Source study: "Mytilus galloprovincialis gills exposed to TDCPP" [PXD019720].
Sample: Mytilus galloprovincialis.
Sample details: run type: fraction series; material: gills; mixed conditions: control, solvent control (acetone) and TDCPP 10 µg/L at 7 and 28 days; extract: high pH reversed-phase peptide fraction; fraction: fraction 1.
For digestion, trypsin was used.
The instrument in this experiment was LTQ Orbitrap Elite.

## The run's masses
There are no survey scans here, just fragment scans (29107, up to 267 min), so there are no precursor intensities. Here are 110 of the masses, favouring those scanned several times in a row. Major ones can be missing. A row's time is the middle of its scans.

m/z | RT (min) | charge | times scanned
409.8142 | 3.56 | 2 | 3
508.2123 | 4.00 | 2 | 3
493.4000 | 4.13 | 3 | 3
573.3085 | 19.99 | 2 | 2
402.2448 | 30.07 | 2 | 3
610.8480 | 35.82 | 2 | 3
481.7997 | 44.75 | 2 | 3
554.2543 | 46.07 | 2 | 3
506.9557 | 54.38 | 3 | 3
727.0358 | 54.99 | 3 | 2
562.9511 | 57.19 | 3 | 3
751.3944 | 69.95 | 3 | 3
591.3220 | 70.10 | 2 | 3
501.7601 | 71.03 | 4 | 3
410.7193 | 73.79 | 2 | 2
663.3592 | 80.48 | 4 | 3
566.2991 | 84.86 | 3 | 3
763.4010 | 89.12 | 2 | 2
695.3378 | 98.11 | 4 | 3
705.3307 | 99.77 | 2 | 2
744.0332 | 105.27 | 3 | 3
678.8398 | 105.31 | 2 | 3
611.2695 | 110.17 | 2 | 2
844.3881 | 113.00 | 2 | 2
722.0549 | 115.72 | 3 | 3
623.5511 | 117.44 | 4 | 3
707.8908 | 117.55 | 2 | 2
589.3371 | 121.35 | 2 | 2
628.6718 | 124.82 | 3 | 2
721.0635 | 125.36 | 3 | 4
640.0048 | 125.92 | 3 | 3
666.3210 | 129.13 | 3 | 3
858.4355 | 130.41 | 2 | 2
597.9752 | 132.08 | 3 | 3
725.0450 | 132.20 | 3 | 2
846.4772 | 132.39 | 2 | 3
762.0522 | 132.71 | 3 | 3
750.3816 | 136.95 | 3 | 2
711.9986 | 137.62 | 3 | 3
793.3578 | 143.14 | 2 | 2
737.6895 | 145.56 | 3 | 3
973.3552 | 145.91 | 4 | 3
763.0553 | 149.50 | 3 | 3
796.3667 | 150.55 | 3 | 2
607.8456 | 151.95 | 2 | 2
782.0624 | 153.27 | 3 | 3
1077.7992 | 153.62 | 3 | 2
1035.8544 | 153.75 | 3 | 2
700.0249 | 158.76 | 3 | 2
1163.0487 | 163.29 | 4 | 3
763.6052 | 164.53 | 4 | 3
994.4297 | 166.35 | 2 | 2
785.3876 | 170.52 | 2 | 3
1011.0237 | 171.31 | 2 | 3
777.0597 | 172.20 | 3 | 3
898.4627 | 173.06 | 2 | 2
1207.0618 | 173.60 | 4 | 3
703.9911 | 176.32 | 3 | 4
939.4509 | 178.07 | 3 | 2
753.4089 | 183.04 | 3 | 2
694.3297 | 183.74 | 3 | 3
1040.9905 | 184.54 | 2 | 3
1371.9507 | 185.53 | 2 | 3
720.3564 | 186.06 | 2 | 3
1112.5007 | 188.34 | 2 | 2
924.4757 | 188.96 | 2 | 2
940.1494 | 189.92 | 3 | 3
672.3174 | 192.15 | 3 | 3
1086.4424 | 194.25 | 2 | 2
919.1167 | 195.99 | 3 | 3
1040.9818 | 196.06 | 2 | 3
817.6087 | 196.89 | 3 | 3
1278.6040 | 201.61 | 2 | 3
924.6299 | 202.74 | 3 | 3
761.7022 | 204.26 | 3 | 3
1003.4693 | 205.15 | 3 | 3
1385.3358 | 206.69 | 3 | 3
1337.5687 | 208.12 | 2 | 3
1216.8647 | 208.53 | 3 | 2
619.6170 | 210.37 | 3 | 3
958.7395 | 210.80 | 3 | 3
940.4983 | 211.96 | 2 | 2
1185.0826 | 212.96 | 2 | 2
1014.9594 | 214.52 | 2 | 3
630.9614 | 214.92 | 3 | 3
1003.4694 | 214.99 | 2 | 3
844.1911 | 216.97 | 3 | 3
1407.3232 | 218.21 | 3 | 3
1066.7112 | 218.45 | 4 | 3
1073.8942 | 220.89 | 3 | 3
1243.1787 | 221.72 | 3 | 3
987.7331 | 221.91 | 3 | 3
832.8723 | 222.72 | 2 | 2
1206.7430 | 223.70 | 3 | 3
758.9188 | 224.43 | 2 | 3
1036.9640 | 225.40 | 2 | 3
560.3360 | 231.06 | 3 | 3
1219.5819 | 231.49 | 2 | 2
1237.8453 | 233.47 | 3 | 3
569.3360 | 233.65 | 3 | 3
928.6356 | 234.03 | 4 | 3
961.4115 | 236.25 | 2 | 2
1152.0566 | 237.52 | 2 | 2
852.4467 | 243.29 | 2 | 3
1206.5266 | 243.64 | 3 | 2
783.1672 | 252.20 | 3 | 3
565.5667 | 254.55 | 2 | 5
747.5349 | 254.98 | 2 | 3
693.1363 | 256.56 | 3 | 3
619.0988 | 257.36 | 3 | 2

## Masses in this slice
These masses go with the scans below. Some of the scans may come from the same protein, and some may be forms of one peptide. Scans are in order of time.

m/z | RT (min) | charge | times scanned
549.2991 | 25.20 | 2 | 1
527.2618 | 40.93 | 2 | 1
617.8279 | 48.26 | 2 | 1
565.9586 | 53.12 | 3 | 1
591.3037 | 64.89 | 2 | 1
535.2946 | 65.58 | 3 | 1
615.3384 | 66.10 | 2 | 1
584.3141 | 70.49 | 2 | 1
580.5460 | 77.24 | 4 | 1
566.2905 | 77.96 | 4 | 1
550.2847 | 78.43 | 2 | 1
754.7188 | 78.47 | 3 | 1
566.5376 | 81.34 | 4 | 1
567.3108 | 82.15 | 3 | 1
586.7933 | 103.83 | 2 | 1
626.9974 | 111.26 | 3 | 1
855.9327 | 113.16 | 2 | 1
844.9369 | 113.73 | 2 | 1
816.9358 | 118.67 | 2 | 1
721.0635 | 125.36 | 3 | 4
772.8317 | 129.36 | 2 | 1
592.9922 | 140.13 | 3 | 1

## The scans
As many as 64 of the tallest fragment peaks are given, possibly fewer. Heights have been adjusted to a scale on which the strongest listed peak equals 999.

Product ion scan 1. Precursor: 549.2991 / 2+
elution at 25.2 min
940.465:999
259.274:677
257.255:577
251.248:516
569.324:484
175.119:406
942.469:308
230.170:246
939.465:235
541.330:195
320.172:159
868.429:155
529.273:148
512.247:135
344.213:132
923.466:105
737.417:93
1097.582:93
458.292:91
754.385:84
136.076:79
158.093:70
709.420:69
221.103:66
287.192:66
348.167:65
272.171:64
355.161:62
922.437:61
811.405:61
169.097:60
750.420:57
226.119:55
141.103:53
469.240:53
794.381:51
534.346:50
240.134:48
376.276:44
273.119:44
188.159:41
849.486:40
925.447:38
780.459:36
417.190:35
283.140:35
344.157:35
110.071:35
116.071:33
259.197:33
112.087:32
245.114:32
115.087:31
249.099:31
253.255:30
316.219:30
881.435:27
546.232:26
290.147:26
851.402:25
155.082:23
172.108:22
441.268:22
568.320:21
Call: [TMT6plex]-GGPQPAADR
Confidence: firm, 99%
Peak assignments:
  175.119 y1
  290.147 y2
  529.273 y5
  754.385 y7
  811.405 y8
  287.192 b1
  344.213 b2
  441.268 b3
  569.324 b4
  737.417 b6
  158.093 y1-NH3
  273.119 y2-NH3
  344.157 y3-NH3
  512.247 y5-NH3
  794.381 y8-NH3
  259.197 a1
  316.219 a2
  541.330 a4
  709.420 a6
  240.134 internal-PAA
  283.140 internal-GPQ
  355.161 internal-PAAD
  112.087 imm(R-NH3)
  230.170 intact tag

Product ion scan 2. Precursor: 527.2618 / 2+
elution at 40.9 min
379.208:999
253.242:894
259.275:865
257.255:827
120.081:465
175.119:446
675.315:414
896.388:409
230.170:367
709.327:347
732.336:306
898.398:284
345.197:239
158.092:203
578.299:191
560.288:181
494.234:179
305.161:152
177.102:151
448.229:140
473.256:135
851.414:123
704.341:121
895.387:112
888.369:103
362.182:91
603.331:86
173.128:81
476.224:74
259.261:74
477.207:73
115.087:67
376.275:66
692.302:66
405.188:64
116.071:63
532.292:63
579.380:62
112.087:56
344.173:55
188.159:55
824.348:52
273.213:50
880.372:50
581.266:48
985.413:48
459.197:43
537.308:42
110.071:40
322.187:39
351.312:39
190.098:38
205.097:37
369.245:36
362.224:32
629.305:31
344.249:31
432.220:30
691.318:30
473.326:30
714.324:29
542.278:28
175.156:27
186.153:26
Call: [TMT6plex]-DQSN[Deamidated]GFR
Confidence: firm, 99%
Peak assignments:
  175.119 y1
  322.187 y2
  379.208 y3
  494.234 y4
  581.266 y5
  709.327 y6
  345.197 b1
  473.256 b2
  560.288 b3
  675.315 b4
  732.336 b5
  158.092 y1-NH3
  305.161 y2-NH3
  362.182 y3-NH3
  476.224 y4-H2O
  477.207 y4-NH3
  691.318 y6-H2O
  692.302 y6-NH3
  542.278 b3-H2O
  714.324 b5-H2O
  532.292 a3
  704.341 a5
  177.102 internal-GF-CO
  205.097 internal-GF
  112.087 imm(R-NH3)
  120.081 imm(F)
  230.170 intact tag

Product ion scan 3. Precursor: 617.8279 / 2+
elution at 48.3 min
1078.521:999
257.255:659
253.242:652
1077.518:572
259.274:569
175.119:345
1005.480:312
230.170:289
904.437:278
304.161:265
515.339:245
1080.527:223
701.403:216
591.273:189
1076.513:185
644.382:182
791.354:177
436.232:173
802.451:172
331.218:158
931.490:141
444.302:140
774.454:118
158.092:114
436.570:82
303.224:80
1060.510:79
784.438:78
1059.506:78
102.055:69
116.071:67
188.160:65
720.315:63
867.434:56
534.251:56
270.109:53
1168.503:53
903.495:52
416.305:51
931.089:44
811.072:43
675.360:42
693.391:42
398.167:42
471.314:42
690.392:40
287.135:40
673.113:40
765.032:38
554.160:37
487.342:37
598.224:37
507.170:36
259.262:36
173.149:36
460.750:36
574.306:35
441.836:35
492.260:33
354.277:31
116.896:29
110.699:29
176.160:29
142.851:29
Call: [TMT6plex]-TLAEGTEER
Confidence: firm, 99%
Peak assignments:
  175.119 y1
  304.161 y2
  534.251 y4
  591.273 y5
  720.315 y6
  791.354 y7
  904.437 y8
  331.218 b1
  444.302 b2
  515.339 b3
  644.382 b4
  701.403 b5
  802.451 b6
  931.490 b7
  158.092 y1-NH3
  287.135 y2-NH3
  784.438 b6-H2O
  303.224 a1
  416.305 a2
  487.342 a3
  774.454 a6
  903.495 a7
  102.055 imm(E)
  230.170 intact tag

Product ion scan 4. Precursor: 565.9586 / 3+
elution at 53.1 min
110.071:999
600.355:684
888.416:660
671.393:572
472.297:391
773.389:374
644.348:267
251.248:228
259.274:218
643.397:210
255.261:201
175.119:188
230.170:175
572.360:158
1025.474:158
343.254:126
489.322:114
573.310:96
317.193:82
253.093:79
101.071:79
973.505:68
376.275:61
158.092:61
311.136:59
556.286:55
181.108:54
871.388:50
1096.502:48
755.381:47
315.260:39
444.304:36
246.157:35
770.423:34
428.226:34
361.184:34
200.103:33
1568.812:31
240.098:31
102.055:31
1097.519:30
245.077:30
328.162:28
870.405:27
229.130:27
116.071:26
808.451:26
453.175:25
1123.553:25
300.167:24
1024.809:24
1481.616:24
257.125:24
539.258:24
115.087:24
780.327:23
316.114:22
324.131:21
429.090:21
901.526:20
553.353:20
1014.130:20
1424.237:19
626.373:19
Call: [TMT6plex]-LEQAHDEAQQAAR
Confidence: firm, 99%
Peak assignments:
  175.119 y1
  246.157 y2
  317.193 y3
  573.310 y5
  644.348 y6
  773.389 y7
  888.416 y8
  1025.474 y9
  343.254 b1
  472.297 b2
  600.355 b3
  671.393 b4
  808.451 b5
  1123.553 b8
  158.092 y1-NH3
  229.130 y2-NH3
  300.167 y3-NH3
  428.226 y4-NH3
  556.286 y5-NH3
  755.381 y7-H2O
  870.405 y8-H2O
  871.388 y8-NH3
  315.260 a1
  444.304 a2
  572.360 a3
  643.397 a4
  200.103 internal-QA
  245.077 internal-DE
  253.093 internal-HD
  257.125 internal-QQ
  316.114 internal-DEA
  324.131 internal-AHD
  328.162 internal-AQQ
  453.175 internal-AHDE
  101.071 imm(Q)
  102.055 imm(E)
  110.071 imm(H)
  230.170 intact tag

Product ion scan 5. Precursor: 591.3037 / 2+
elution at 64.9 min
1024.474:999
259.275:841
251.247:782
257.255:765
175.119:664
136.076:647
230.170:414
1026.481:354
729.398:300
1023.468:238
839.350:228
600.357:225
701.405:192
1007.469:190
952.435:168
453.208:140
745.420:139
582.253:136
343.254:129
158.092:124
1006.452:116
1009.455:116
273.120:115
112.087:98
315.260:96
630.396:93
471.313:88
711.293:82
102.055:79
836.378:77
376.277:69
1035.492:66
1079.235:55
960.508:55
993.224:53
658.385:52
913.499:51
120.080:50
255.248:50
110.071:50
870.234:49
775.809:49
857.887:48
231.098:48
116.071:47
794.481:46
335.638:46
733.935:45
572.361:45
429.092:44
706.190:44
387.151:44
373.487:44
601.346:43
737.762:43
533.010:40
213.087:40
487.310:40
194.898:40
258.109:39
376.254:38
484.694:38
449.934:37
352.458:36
Call: [TMT6plex]-LQEEYDR
Confidence: good, 95%
Peak assignments:
  175.119 y1
  453.208 y3
  582.253 y4
  711.293 y5
  839.350 y6
  343.254 b1
  471.313 b2
  600.357 b3
  729.398 b4
  158.092 y1-NH3
  273.120 y2-NH3
  315.260 a1
  572.361 a3
  701.405 a4
  387.151 internal-QEE
  102.055 imm(E)
  112.087 imm(R-NH3)
  136.076 imm(Y)
  230.170 intact tag

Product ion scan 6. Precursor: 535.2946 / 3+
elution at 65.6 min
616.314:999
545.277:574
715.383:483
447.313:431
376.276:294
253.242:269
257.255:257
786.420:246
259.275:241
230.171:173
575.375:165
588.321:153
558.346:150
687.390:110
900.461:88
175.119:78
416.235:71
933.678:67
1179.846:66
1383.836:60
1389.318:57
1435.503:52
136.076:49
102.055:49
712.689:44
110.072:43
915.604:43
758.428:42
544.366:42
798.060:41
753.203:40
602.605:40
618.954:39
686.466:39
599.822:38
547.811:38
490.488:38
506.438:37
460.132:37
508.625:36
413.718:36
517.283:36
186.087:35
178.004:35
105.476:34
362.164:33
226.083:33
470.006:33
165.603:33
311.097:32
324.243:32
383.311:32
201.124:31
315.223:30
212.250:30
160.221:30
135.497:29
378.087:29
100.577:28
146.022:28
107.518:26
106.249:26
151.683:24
Call: [TMT6plex]-ADEAVANEQAK[TMT6plex]
Confidence: firm, 99%
Peak assignments:
  376.276 y1
  447.313 y2
  575.375 y3
  416.235 b2
  545.277 b3
  616.314 b4
  715.383 b5
  786.420 b6
  900.461 b7
  558.346 y3-NH3
  687.390 y4-NH3
  517.283 a3
  588.321 a4
  758.428 a6
  186.087 internal-AN
  102.055 imm(E)
  230.171 intact tag

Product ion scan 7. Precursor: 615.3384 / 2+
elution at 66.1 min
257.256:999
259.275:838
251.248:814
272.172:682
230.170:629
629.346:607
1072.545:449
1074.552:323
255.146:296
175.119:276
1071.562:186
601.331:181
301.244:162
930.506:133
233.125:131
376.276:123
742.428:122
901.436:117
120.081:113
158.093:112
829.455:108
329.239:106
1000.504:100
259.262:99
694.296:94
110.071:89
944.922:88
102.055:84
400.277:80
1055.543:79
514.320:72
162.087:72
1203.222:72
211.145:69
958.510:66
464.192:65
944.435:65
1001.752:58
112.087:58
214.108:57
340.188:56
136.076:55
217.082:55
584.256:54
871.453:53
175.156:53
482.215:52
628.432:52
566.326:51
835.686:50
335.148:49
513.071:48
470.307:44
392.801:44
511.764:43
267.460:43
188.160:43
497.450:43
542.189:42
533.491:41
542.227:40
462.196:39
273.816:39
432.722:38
Call: [TMT6plex]-VANDISEPR
Confidence: firm, 99%
Peak assignments:
  175.119 y1
  272.172 y2
  601.331 y5
  901.436 y8
  329.239 b1
  400.277 b2
  514.320 b3
  629.346 b4
  742.428 b5
  829.455 b6
  958.510 b7
  158.093 y1-NH3
  255.146 y2-NH3
  301.244 a1
  930.506 a7
  102.055 imm(E)
  112.087 imm(R-NH3)
  230.170 intact tag

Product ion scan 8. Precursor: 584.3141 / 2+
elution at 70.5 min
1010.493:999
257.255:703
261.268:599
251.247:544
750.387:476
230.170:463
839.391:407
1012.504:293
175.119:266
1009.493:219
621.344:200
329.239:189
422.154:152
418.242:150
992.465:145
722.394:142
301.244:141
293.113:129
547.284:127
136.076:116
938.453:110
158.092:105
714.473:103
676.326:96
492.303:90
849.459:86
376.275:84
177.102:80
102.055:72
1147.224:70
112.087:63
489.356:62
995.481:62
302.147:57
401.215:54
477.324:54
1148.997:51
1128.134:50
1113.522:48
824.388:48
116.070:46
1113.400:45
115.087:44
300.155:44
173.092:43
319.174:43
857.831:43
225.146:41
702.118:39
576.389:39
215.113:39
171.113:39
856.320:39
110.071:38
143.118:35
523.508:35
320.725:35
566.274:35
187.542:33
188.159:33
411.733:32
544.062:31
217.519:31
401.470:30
Call: [TMT6plex]-VYEEVSGR
Confidence: firm, 99%
Peak assignments:
  175.119 y1
  319.174 y3
  418.242 y4
  547.284 y5
  676.326 y6
  839.391 y7
  329.239 b1
  492.303 b2
  621.344 b3
  750.387 b4
  849.459 b5
  158.092 y1-NH3
  215.113 y2-NH3
  302.147 y3-NH3
  401.215 y4-NH3
  301.244 a1
  722.394 a4
  422.154 internal-YEE
  102.055 imm(E)
  112.087 imm(R-NH3)
  136.076 imm(Y)
  230.170 intact tag

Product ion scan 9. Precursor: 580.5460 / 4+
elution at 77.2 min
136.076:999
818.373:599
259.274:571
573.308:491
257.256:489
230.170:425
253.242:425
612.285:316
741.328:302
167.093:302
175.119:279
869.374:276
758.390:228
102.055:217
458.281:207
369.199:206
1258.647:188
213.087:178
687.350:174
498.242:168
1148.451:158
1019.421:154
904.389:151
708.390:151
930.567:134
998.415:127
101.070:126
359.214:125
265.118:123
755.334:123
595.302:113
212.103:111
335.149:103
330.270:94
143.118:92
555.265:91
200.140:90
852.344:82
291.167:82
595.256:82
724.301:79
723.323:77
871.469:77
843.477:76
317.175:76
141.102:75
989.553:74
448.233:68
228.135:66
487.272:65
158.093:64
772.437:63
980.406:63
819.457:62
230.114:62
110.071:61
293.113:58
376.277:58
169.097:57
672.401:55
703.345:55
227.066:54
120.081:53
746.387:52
Call: [TMT6plex]-EVDK[TMT6plex]IQEDYENEH[Carbamidomethyl]R
Confidence: fair, 75%
Peak assignments:
  175.119 y1
  369.199 y2
  498.242 y3
  612.285 y4
  741.328 y5
  904.389 y6
  1019.421 y7
  1148.451 y8
  359.214 b1
  458.281 b2
  573.308 b3
  930.567 b4
  708.390 b8++
  158.093 y1-NH3
  595.256 y4-NH3
  723.323 y5-H2O
  724.301 y5-NH3
  101.070 imm(Q)
  102.055 imm(E)
  110.071 imm(H)
  136.076 imm(Y)
  230.170 intact tag

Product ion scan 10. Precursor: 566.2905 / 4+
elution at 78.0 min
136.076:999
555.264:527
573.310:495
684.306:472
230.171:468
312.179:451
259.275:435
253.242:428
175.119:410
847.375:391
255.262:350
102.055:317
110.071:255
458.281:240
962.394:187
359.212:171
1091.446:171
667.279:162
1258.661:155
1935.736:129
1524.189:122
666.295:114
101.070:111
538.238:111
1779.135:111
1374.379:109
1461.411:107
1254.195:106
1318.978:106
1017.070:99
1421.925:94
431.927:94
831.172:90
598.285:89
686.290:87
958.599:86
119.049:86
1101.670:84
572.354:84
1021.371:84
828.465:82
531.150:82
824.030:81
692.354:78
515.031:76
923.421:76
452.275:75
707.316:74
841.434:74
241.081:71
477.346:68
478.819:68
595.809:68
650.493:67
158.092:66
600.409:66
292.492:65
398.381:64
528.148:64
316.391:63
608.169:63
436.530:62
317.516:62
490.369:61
Call: [TMT6plex]-EVDK[TMT6plex]IQEDYENEHR
Confidence: firm, 99%
Peak assignments:
  175.119 y1
  312.179 y2
  555.264 y4
  684.306 y5
  847.375 y6
  962.394 y7
  1091.446 y8
  359.212 b1
  458.281 b2
  573.310 b3
  158.092 y1-NH3
  538.238 y4-NH3
  666.295 y5-H2O
  667.279 y5-NH3
  101.070 imm(Q)
  102.055 imm(E)
  110.071 imm(H)
  136.076 imm(Y)
  230.171 intact tag

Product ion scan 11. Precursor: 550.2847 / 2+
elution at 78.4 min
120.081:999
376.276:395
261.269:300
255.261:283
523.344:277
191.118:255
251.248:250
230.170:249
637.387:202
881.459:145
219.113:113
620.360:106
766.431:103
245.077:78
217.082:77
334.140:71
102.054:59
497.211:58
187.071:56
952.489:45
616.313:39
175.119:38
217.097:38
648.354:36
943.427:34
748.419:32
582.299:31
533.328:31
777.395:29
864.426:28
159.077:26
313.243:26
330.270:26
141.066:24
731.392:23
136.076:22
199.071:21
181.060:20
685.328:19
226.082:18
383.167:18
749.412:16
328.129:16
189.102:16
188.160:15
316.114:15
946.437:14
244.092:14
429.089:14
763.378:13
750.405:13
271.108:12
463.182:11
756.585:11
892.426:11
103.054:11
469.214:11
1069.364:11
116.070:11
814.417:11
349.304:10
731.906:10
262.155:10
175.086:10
Call: FADENFK[TMT6plex]
Confidence: firm, 99%
Peak assignments:
  376.276 y1
  523.344 y2
  637.387 y3
  766.431 y4
  881.459 y5
  952.489 y6
  219.113 b2
  334.140 b3
  463.182 b4
  620.360 y3-NH3
  748.419 y4-H2O
  864.426 y5-NH3
  191.118 a2
  159.077 internal-AD-CO
  187.071 internal-AD
  217.082 internal-DE-CO
  226.082 internal-EN-H2O
  244.092 internal-EN
  245.077 internal-DE
  316.114 internal-ADE
  102.054 imm(E)
  120.081 imm(F)
  230.170 intact tag

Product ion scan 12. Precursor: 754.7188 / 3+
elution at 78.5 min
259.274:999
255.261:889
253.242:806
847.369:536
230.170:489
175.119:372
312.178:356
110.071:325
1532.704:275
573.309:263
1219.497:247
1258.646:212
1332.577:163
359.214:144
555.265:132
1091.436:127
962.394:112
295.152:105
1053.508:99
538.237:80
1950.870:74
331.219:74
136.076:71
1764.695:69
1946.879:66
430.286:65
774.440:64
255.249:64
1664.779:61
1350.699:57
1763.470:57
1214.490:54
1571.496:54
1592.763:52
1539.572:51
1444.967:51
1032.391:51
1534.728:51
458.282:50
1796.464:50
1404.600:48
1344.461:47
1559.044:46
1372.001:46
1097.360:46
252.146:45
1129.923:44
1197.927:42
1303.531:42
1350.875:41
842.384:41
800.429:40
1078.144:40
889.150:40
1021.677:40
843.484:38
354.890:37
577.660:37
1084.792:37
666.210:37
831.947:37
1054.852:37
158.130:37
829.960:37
The same neutral mass as scan 10, at another charge. Recurring here: that scan's b2, b3, y1, y2, y4, y6, y7 and y8.
Call: [TMT6plex]-EVDK[TMT6plex]IQEDYENEHR
Confidence: firm, 99%
Peak assignments:
  175.119 y1
  312.178 y2
  555.265 y4
  847.369 y6
  962.394 y7
  1091.436 y8
  1219.497 y9
  1332.577 y10
  359.214 b1
  458.282 b2
  573.309 b3
  295.152 y2-NH3
  538.237 y4-NH3
  331.219 a1
  430.286 a2
  110.071 imm(H)
  136.076 imm(Y)
  230.170 intact tag

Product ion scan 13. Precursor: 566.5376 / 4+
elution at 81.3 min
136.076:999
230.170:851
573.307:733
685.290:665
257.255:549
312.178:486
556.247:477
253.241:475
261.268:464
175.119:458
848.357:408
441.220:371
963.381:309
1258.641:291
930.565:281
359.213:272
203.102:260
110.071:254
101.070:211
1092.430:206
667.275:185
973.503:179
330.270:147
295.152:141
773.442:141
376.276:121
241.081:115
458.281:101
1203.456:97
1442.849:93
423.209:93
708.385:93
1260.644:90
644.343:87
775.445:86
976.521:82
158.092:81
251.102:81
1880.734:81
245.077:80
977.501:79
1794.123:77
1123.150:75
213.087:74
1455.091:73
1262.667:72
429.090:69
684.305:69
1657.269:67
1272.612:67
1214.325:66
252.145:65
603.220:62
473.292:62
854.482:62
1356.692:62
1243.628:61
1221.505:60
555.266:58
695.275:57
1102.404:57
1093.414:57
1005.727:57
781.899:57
Compared with scan 12, this peptide measures about 0.99 Da heavier. Shared peaks include that scan's b1, b2, b3, y1 and y2. Moved by the same mass: scan 12's y4 to 556.247, y6 to 848.357, y7 to 963.381, y8 to 1092.430.
Call: [TMT6plex]-EVDK[TMT6plex]IQEDYEN[Deamidated]EHR
Confidence: firm, 99%
Peak assignments:
  175.119 y1
  312.178 y2
  441.220 y3
  556.247 y4
  685.290 y5
  848.357 y6
  963.381 y7
  1092.430 y8
  359.213 b1
  458.281 b2
  573.307 b3
  930.565 b4
  158.092 y1-NH3
  295.152 y2-NH3
  423.209 y3-H2O
  1203.456 y9-NH3
  245.077 internal-ED
  473.292 internal-DK[TMT6plex]
  101.070 imm(Q)
  110.071 imm(H)
  136.076 imm(Y)
  230.170 intact tag

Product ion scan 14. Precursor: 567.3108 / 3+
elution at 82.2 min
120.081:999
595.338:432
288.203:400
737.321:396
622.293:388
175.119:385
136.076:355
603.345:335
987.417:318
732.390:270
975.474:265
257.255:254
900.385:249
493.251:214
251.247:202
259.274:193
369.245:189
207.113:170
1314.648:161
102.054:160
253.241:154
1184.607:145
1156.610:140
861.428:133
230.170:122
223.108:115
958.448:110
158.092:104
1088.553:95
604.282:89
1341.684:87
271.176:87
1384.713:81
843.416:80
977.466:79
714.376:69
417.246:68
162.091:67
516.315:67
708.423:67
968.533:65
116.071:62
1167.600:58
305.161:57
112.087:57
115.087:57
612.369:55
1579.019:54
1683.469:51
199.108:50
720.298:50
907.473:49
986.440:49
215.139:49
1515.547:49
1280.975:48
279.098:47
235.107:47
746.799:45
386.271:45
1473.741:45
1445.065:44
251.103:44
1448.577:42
Call: [TMT6plex]-RPEINEESVELR
Confidence: firm, 99%
Peak assignments:
  175.119 y1
  288.203 y2
  417.246 y3
  516.315 y4
  603.345 y5
  732.390 y6
  861.428 y7
  975.474 y8
  1088.553 y9
  1314.648 y11
  386.271 b1
  612.369 b3
  968.533 b6
  1184.607 b8
  158.092 y1-NH3
  271.176 y2-NH3
  714.376 y6-H2O
  843.416 y7-H2O
  958.448 y8-NH3
  595.338 b3-NH3
  708.423 b4-NH3
  1156.610 a8
  102.054 imm(E)
  112.087 imm(R-NH3)
  230.170 intact tag

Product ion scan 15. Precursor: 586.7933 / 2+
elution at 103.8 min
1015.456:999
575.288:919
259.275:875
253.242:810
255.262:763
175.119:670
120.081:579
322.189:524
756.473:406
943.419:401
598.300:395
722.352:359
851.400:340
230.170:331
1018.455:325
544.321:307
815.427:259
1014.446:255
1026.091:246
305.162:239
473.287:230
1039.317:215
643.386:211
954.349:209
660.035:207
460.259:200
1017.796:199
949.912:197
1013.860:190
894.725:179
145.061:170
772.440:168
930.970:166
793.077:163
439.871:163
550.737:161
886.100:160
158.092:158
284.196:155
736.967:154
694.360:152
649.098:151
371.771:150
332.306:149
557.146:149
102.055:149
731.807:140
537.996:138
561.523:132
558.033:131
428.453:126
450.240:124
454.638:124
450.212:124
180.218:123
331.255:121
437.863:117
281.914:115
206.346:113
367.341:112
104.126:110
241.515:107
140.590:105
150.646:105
Call: [TMT6plex]-TEDFEFR
Confidence: tentative, 55%
Peak assignments:
  175.119 y1
  322.189 y2
  598.300 y4
  460.259 b2
  575.288 b3
  722.352 b4
  851.400 b5
  158.092 y1-NH3
  305.162 y2-NH3
  694.360 a4
  102.055 imm(E)
  120.081 imm(F)
  230.170 intact tag

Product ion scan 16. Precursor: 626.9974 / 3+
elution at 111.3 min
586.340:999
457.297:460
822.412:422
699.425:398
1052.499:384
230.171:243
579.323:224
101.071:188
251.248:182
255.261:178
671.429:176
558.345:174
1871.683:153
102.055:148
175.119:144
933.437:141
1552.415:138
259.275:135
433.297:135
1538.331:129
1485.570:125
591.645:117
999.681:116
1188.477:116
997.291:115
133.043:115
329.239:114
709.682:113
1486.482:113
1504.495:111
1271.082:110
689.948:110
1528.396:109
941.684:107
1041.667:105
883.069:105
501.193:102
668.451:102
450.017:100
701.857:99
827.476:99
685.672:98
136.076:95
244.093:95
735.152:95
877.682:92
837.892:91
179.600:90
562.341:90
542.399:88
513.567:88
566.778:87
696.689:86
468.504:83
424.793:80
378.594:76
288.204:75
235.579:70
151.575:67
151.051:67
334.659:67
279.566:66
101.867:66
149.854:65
Call: [TMT6plex]-VQELQTENEYQLR
Confidence: firm, 99%
Peak assignments:
  175.119 y1
  288.204 y2
  579.323 y4
  822.412 y6
  1052.499 y8
  329.239 b1
  457.297 b2
  586.340 b3
  699.425 b4
  827.476 b5
  933.437 y7-H2O
  558.345 a3
  671.429 a4
  101.071 imm(Q)
  102.055 imm(E)
  136.076 imm(Y)
  230.171 intact tag

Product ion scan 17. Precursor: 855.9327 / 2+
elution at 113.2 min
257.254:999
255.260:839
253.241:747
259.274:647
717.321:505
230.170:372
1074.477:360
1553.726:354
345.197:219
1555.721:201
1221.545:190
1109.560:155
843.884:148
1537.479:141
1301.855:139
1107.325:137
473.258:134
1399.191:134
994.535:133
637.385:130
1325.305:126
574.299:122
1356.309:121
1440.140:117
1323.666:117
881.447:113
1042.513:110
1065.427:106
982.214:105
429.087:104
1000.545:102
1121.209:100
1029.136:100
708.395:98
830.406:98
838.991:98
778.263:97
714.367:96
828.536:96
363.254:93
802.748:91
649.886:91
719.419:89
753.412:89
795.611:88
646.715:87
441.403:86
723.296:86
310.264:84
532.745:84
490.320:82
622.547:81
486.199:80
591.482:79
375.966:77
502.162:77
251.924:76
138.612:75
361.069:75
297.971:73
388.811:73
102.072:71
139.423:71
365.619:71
Call: [TMT6plex]-DQEDLEDFNK[TMT6plex]
Confidence: firm, 99%
Peak assignments:
  490.320 y2
  637.385 y3
  881.447 y5
  994.535 y6
  1109.560 y7
  345.197 b1
  473.258 b2
  717.321 b4
  830.406 b5
  1074.477 b7
  1221.545 b8
  574.299 a3
  230.170 intact tag

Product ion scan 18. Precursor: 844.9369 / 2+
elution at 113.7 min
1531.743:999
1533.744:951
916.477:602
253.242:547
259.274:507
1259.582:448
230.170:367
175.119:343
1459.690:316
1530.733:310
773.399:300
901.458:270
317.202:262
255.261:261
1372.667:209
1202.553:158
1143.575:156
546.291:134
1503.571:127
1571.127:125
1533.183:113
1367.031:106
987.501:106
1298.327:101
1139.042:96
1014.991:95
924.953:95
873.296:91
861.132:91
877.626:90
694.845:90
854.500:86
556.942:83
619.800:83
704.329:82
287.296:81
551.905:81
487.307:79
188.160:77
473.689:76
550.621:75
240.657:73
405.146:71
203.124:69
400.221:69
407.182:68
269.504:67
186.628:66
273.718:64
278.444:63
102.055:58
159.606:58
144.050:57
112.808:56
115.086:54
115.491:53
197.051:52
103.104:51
Call: [TMT6plex]-SIGGNDQLEELER
Confidence: firm, 99%
Peak assignments:
  175.119 y1
  546.291 y4
  916.477 y7
  1202.553 y10
  1259.582 y11
  1372.667 y12
  317.202 b1
  487.307 b3
  773.399 b6
  901.458 b7
  1143.575 b9
  400.221 y3-NH3
  102.055 imm(E)
  230.170 intact tag

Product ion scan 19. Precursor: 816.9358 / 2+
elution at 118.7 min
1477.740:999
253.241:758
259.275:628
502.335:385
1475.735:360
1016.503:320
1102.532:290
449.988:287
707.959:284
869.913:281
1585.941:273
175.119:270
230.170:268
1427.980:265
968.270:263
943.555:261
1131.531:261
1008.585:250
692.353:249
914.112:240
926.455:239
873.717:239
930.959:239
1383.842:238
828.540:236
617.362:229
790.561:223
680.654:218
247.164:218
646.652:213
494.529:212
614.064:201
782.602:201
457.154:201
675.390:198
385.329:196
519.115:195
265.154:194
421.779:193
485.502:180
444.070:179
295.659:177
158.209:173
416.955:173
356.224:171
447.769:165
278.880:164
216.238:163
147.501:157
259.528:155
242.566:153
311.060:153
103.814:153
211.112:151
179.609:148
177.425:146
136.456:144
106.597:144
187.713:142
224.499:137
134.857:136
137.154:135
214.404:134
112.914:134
Call: [TMT6plex]-STIGSPEDDLTLR
Confidence: fair, 75%
Peak assignments:
  175.119 y1
  502.335 y4
  617.362 y5
  1102.532 y10
  675.390 b5
  1016.503 b8
  1131.531 b9
  230.170 intact tag

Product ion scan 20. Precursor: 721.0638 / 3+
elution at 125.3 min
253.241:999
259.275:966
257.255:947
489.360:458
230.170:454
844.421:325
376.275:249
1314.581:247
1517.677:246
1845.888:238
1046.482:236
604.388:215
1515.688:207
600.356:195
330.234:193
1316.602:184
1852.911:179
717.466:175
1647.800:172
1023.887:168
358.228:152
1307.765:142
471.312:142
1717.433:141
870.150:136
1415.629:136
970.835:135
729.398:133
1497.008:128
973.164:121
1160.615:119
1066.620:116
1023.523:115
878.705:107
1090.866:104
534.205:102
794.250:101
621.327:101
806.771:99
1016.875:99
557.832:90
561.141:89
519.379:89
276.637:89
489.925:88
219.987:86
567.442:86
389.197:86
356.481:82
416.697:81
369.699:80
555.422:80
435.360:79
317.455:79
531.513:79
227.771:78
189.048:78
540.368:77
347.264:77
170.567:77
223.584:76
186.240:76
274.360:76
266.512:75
Call: [TMT6plex]-QIEEDSDREILDIK[TMT6plex]
Confidence: firm, 99%
Peak assignments:
  376.275 y1
  489.360 y2
  604.388 y3
  717.466 y4
  358.228 b1
  471.312 b2
  600.356 b3
  729.398 b4
  844.421 b5
  1046.482 b7
  330.234 a1
  230.170 intact tag

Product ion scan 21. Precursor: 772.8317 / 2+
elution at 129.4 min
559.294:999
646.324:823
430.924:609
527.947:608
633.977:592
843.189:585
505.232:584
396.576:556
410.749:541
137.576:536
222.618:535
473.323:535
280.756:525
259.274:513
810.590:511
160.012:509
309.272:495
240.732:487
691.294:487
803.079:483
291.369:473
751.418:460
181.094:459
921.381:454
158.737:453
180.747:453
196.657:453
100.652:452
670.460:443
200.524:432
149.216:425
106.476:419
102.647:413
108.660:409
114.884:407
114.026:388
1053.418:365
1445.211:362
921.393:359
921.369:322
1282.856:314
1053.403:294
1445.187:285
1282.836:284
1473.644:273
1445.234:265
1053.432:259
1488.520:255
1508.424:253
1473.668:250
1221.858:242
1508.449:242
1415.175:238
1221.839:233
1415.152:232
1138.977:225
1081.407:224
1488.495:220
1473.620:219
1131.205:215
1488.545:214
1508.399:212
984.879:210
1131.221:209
Call: [TMT6plex]-M[Oxidation]SESDEEETSR
Confidence: speculative, 30%
Peak assignments:
  1081.407 y9
  1053.418 b7

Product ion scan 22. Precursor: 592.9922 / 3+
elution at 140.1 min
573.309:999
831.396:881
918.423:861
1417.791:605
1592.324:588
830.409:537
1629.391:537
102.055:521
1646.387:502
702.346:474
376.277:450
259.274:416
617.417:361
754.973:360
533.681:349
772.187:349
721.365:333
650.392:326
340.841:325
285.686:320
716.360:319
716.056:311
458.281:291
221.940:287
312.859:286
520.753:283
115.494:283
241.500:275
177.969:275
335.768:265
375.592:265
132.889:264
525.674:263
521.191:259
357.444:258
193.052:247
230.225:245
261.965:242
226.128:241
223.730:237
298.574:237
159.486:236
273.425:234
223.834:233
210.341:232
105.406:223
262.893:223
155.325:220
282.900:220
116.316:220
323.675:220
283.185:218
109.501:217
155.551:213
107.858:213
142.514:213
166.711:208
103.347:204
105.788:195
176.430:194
Call: [TMT6plex]-LDEEDSLEQLK[TMT6plex]
Confidence: fair, 75%
Peak assignments:
  376.277 y1
  617.417 y3
  458.281 b2
  716.360 b4
  831.396 b5
  918.423 b6
  102.055 imm(E)

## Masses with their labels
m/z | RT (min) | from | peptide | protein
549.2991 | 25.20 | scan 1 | [TMT6plex]-GGPQPAADR | peptidylprolyl isomerase (A0A8B6CW12)
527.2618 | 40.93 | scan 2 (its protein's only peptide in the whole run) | [TMT6plex]-DQSN[Deamidated]GFR | Thioredoxin domain-containing protein 17 (A0A8B6C797) (rests on one peptide)
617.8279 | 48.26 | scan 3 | [TMT6plex]-TLAEGTEER | Peptidyl-prolyl cis-trans isomerase (A0A8B6C6Z2)
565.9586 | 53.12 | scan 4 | [TMT6plex]-LEQAHDEAQQAAR | EML-like second beta-propeller domain-containing protein (A0A8B6GWZ7)
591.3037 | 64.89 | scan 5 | [TMT6plex]-LQEEYDR | EML-like second beta-propeller domain-containing protein (A0A8B6GWZ7)
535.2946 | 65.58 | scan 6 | [TMT6plex]-ADEAVANEQAK[TMT6plex] | Dynein heavy chain, axonemal (A0A8B6BVQ6)
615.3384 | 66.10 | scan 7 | [TMT6plex]-VANDISEPR | Cilia- and flagella-associated protein 46 (A0A8B6CHP5)
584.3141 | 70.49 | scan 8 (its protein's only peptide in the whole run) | [TMT6plex]-VYEEVSGR | Aldose 1-epimerase (A0A8B6GFN2) (rests on one peptide)
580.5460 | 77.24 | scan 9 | [TMT6plex]-EVDK[TMT6plex]IQEDYENEH[Carbamidomethyl]R (uncertain) | Tropomyosin (A0A8B6F9D9), if the peptide is right
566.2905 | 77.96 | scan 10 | [TMT6plex]-EVDK[TMT6plex]IQEDYENEHR | Tropomyosin (A0A8B6F9D9)
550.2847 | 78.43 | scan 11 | FADENFK[TMT6plex] | Peptidyl-prolyl cis-trans isomerase (A0A8B6C6Z2)
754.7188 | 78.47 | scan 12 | [TMT6plex]-EVDK[TMT6plex]IQEDYENEHR | Tropomyosin (A0A8B6F9D9)
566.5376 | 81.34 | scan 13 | [TMT6plex]-EVDK[TMT6plex]IQEDYEN[Deamidated]EHR | Tropomyosin (A0A8B6F9D9)
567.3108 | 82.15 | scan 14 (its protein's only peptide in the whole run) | [TMT6plex]-RPEINEESVELR | NadR/Ttd14 AAA domain-containing protein (A0A8B6DBP9) (rests on one peptide)
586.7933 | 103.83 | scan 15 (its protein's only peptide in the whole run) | [TMT6plex]-TEDFEFR (uncertain) | Uncharacterized protein (A0A8B6HC10), if the peptide is right (rests on one peptide)
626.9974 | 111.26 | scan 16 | [TMT6plex]-VQELQTENEYQLR | EML-like second beta-propeller domain-containing protein (A0A8B6GWZ7)
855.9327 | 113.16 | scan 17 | [TMT6plex]-DQEDLEDFNK[TMT6plex] | Reticulocalbin-3 (A0A8B6F3F2)
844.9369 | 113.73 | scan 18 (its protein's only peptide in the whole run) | [TMT6plex]-SIGGNDQLEELER | Glutaredoxin 3 (A0A8B6FCK0) (rests on one peptide)
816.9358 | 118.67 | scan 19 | [TMT6plex]-STIGSPEDDLTLR (uncertain) | Cilia- and flagella-associated protein 46 (A0A8B6CHP5), if the peptide is right
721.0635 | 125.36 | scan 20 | [TMT6plex]-QIEEDSDREILDIK[TMT6plex] | EML-like second beta-propeller domain-containing protein (A0A8B6GWZ7)
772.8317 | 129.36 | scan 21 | [TMT6plex]-M[Oxidation]SESDEEETSR (only a guess) | peptidylprolyl isomerase (A0A8B6CW12), if the peptide is right
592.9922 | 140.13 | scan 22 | [TMT6plex]-LDEEDSLEQLK[TMT6plex] (uncertain) | Reticulocalbin-3 (A0A8B6F3F2), if the peptide is right

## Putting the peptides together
- Scans 3 and 11: 2 peptides of Peptidyl-prolyl cis-trans isomerase (MGAL_10B022338, A0A8B6C6Z2). These scans cover residues 61-69 and 111-117 of its 208 residues.
- Scans 4, 5, 16 and 20: 4 peptides of EML-like second beta-propeller domain-containing protein (MGAL_10B092170B, A0A8B6GWZ7). These scans cover residues 744-756, 841-847, 878-890 and 898-911 of its 1274 residues.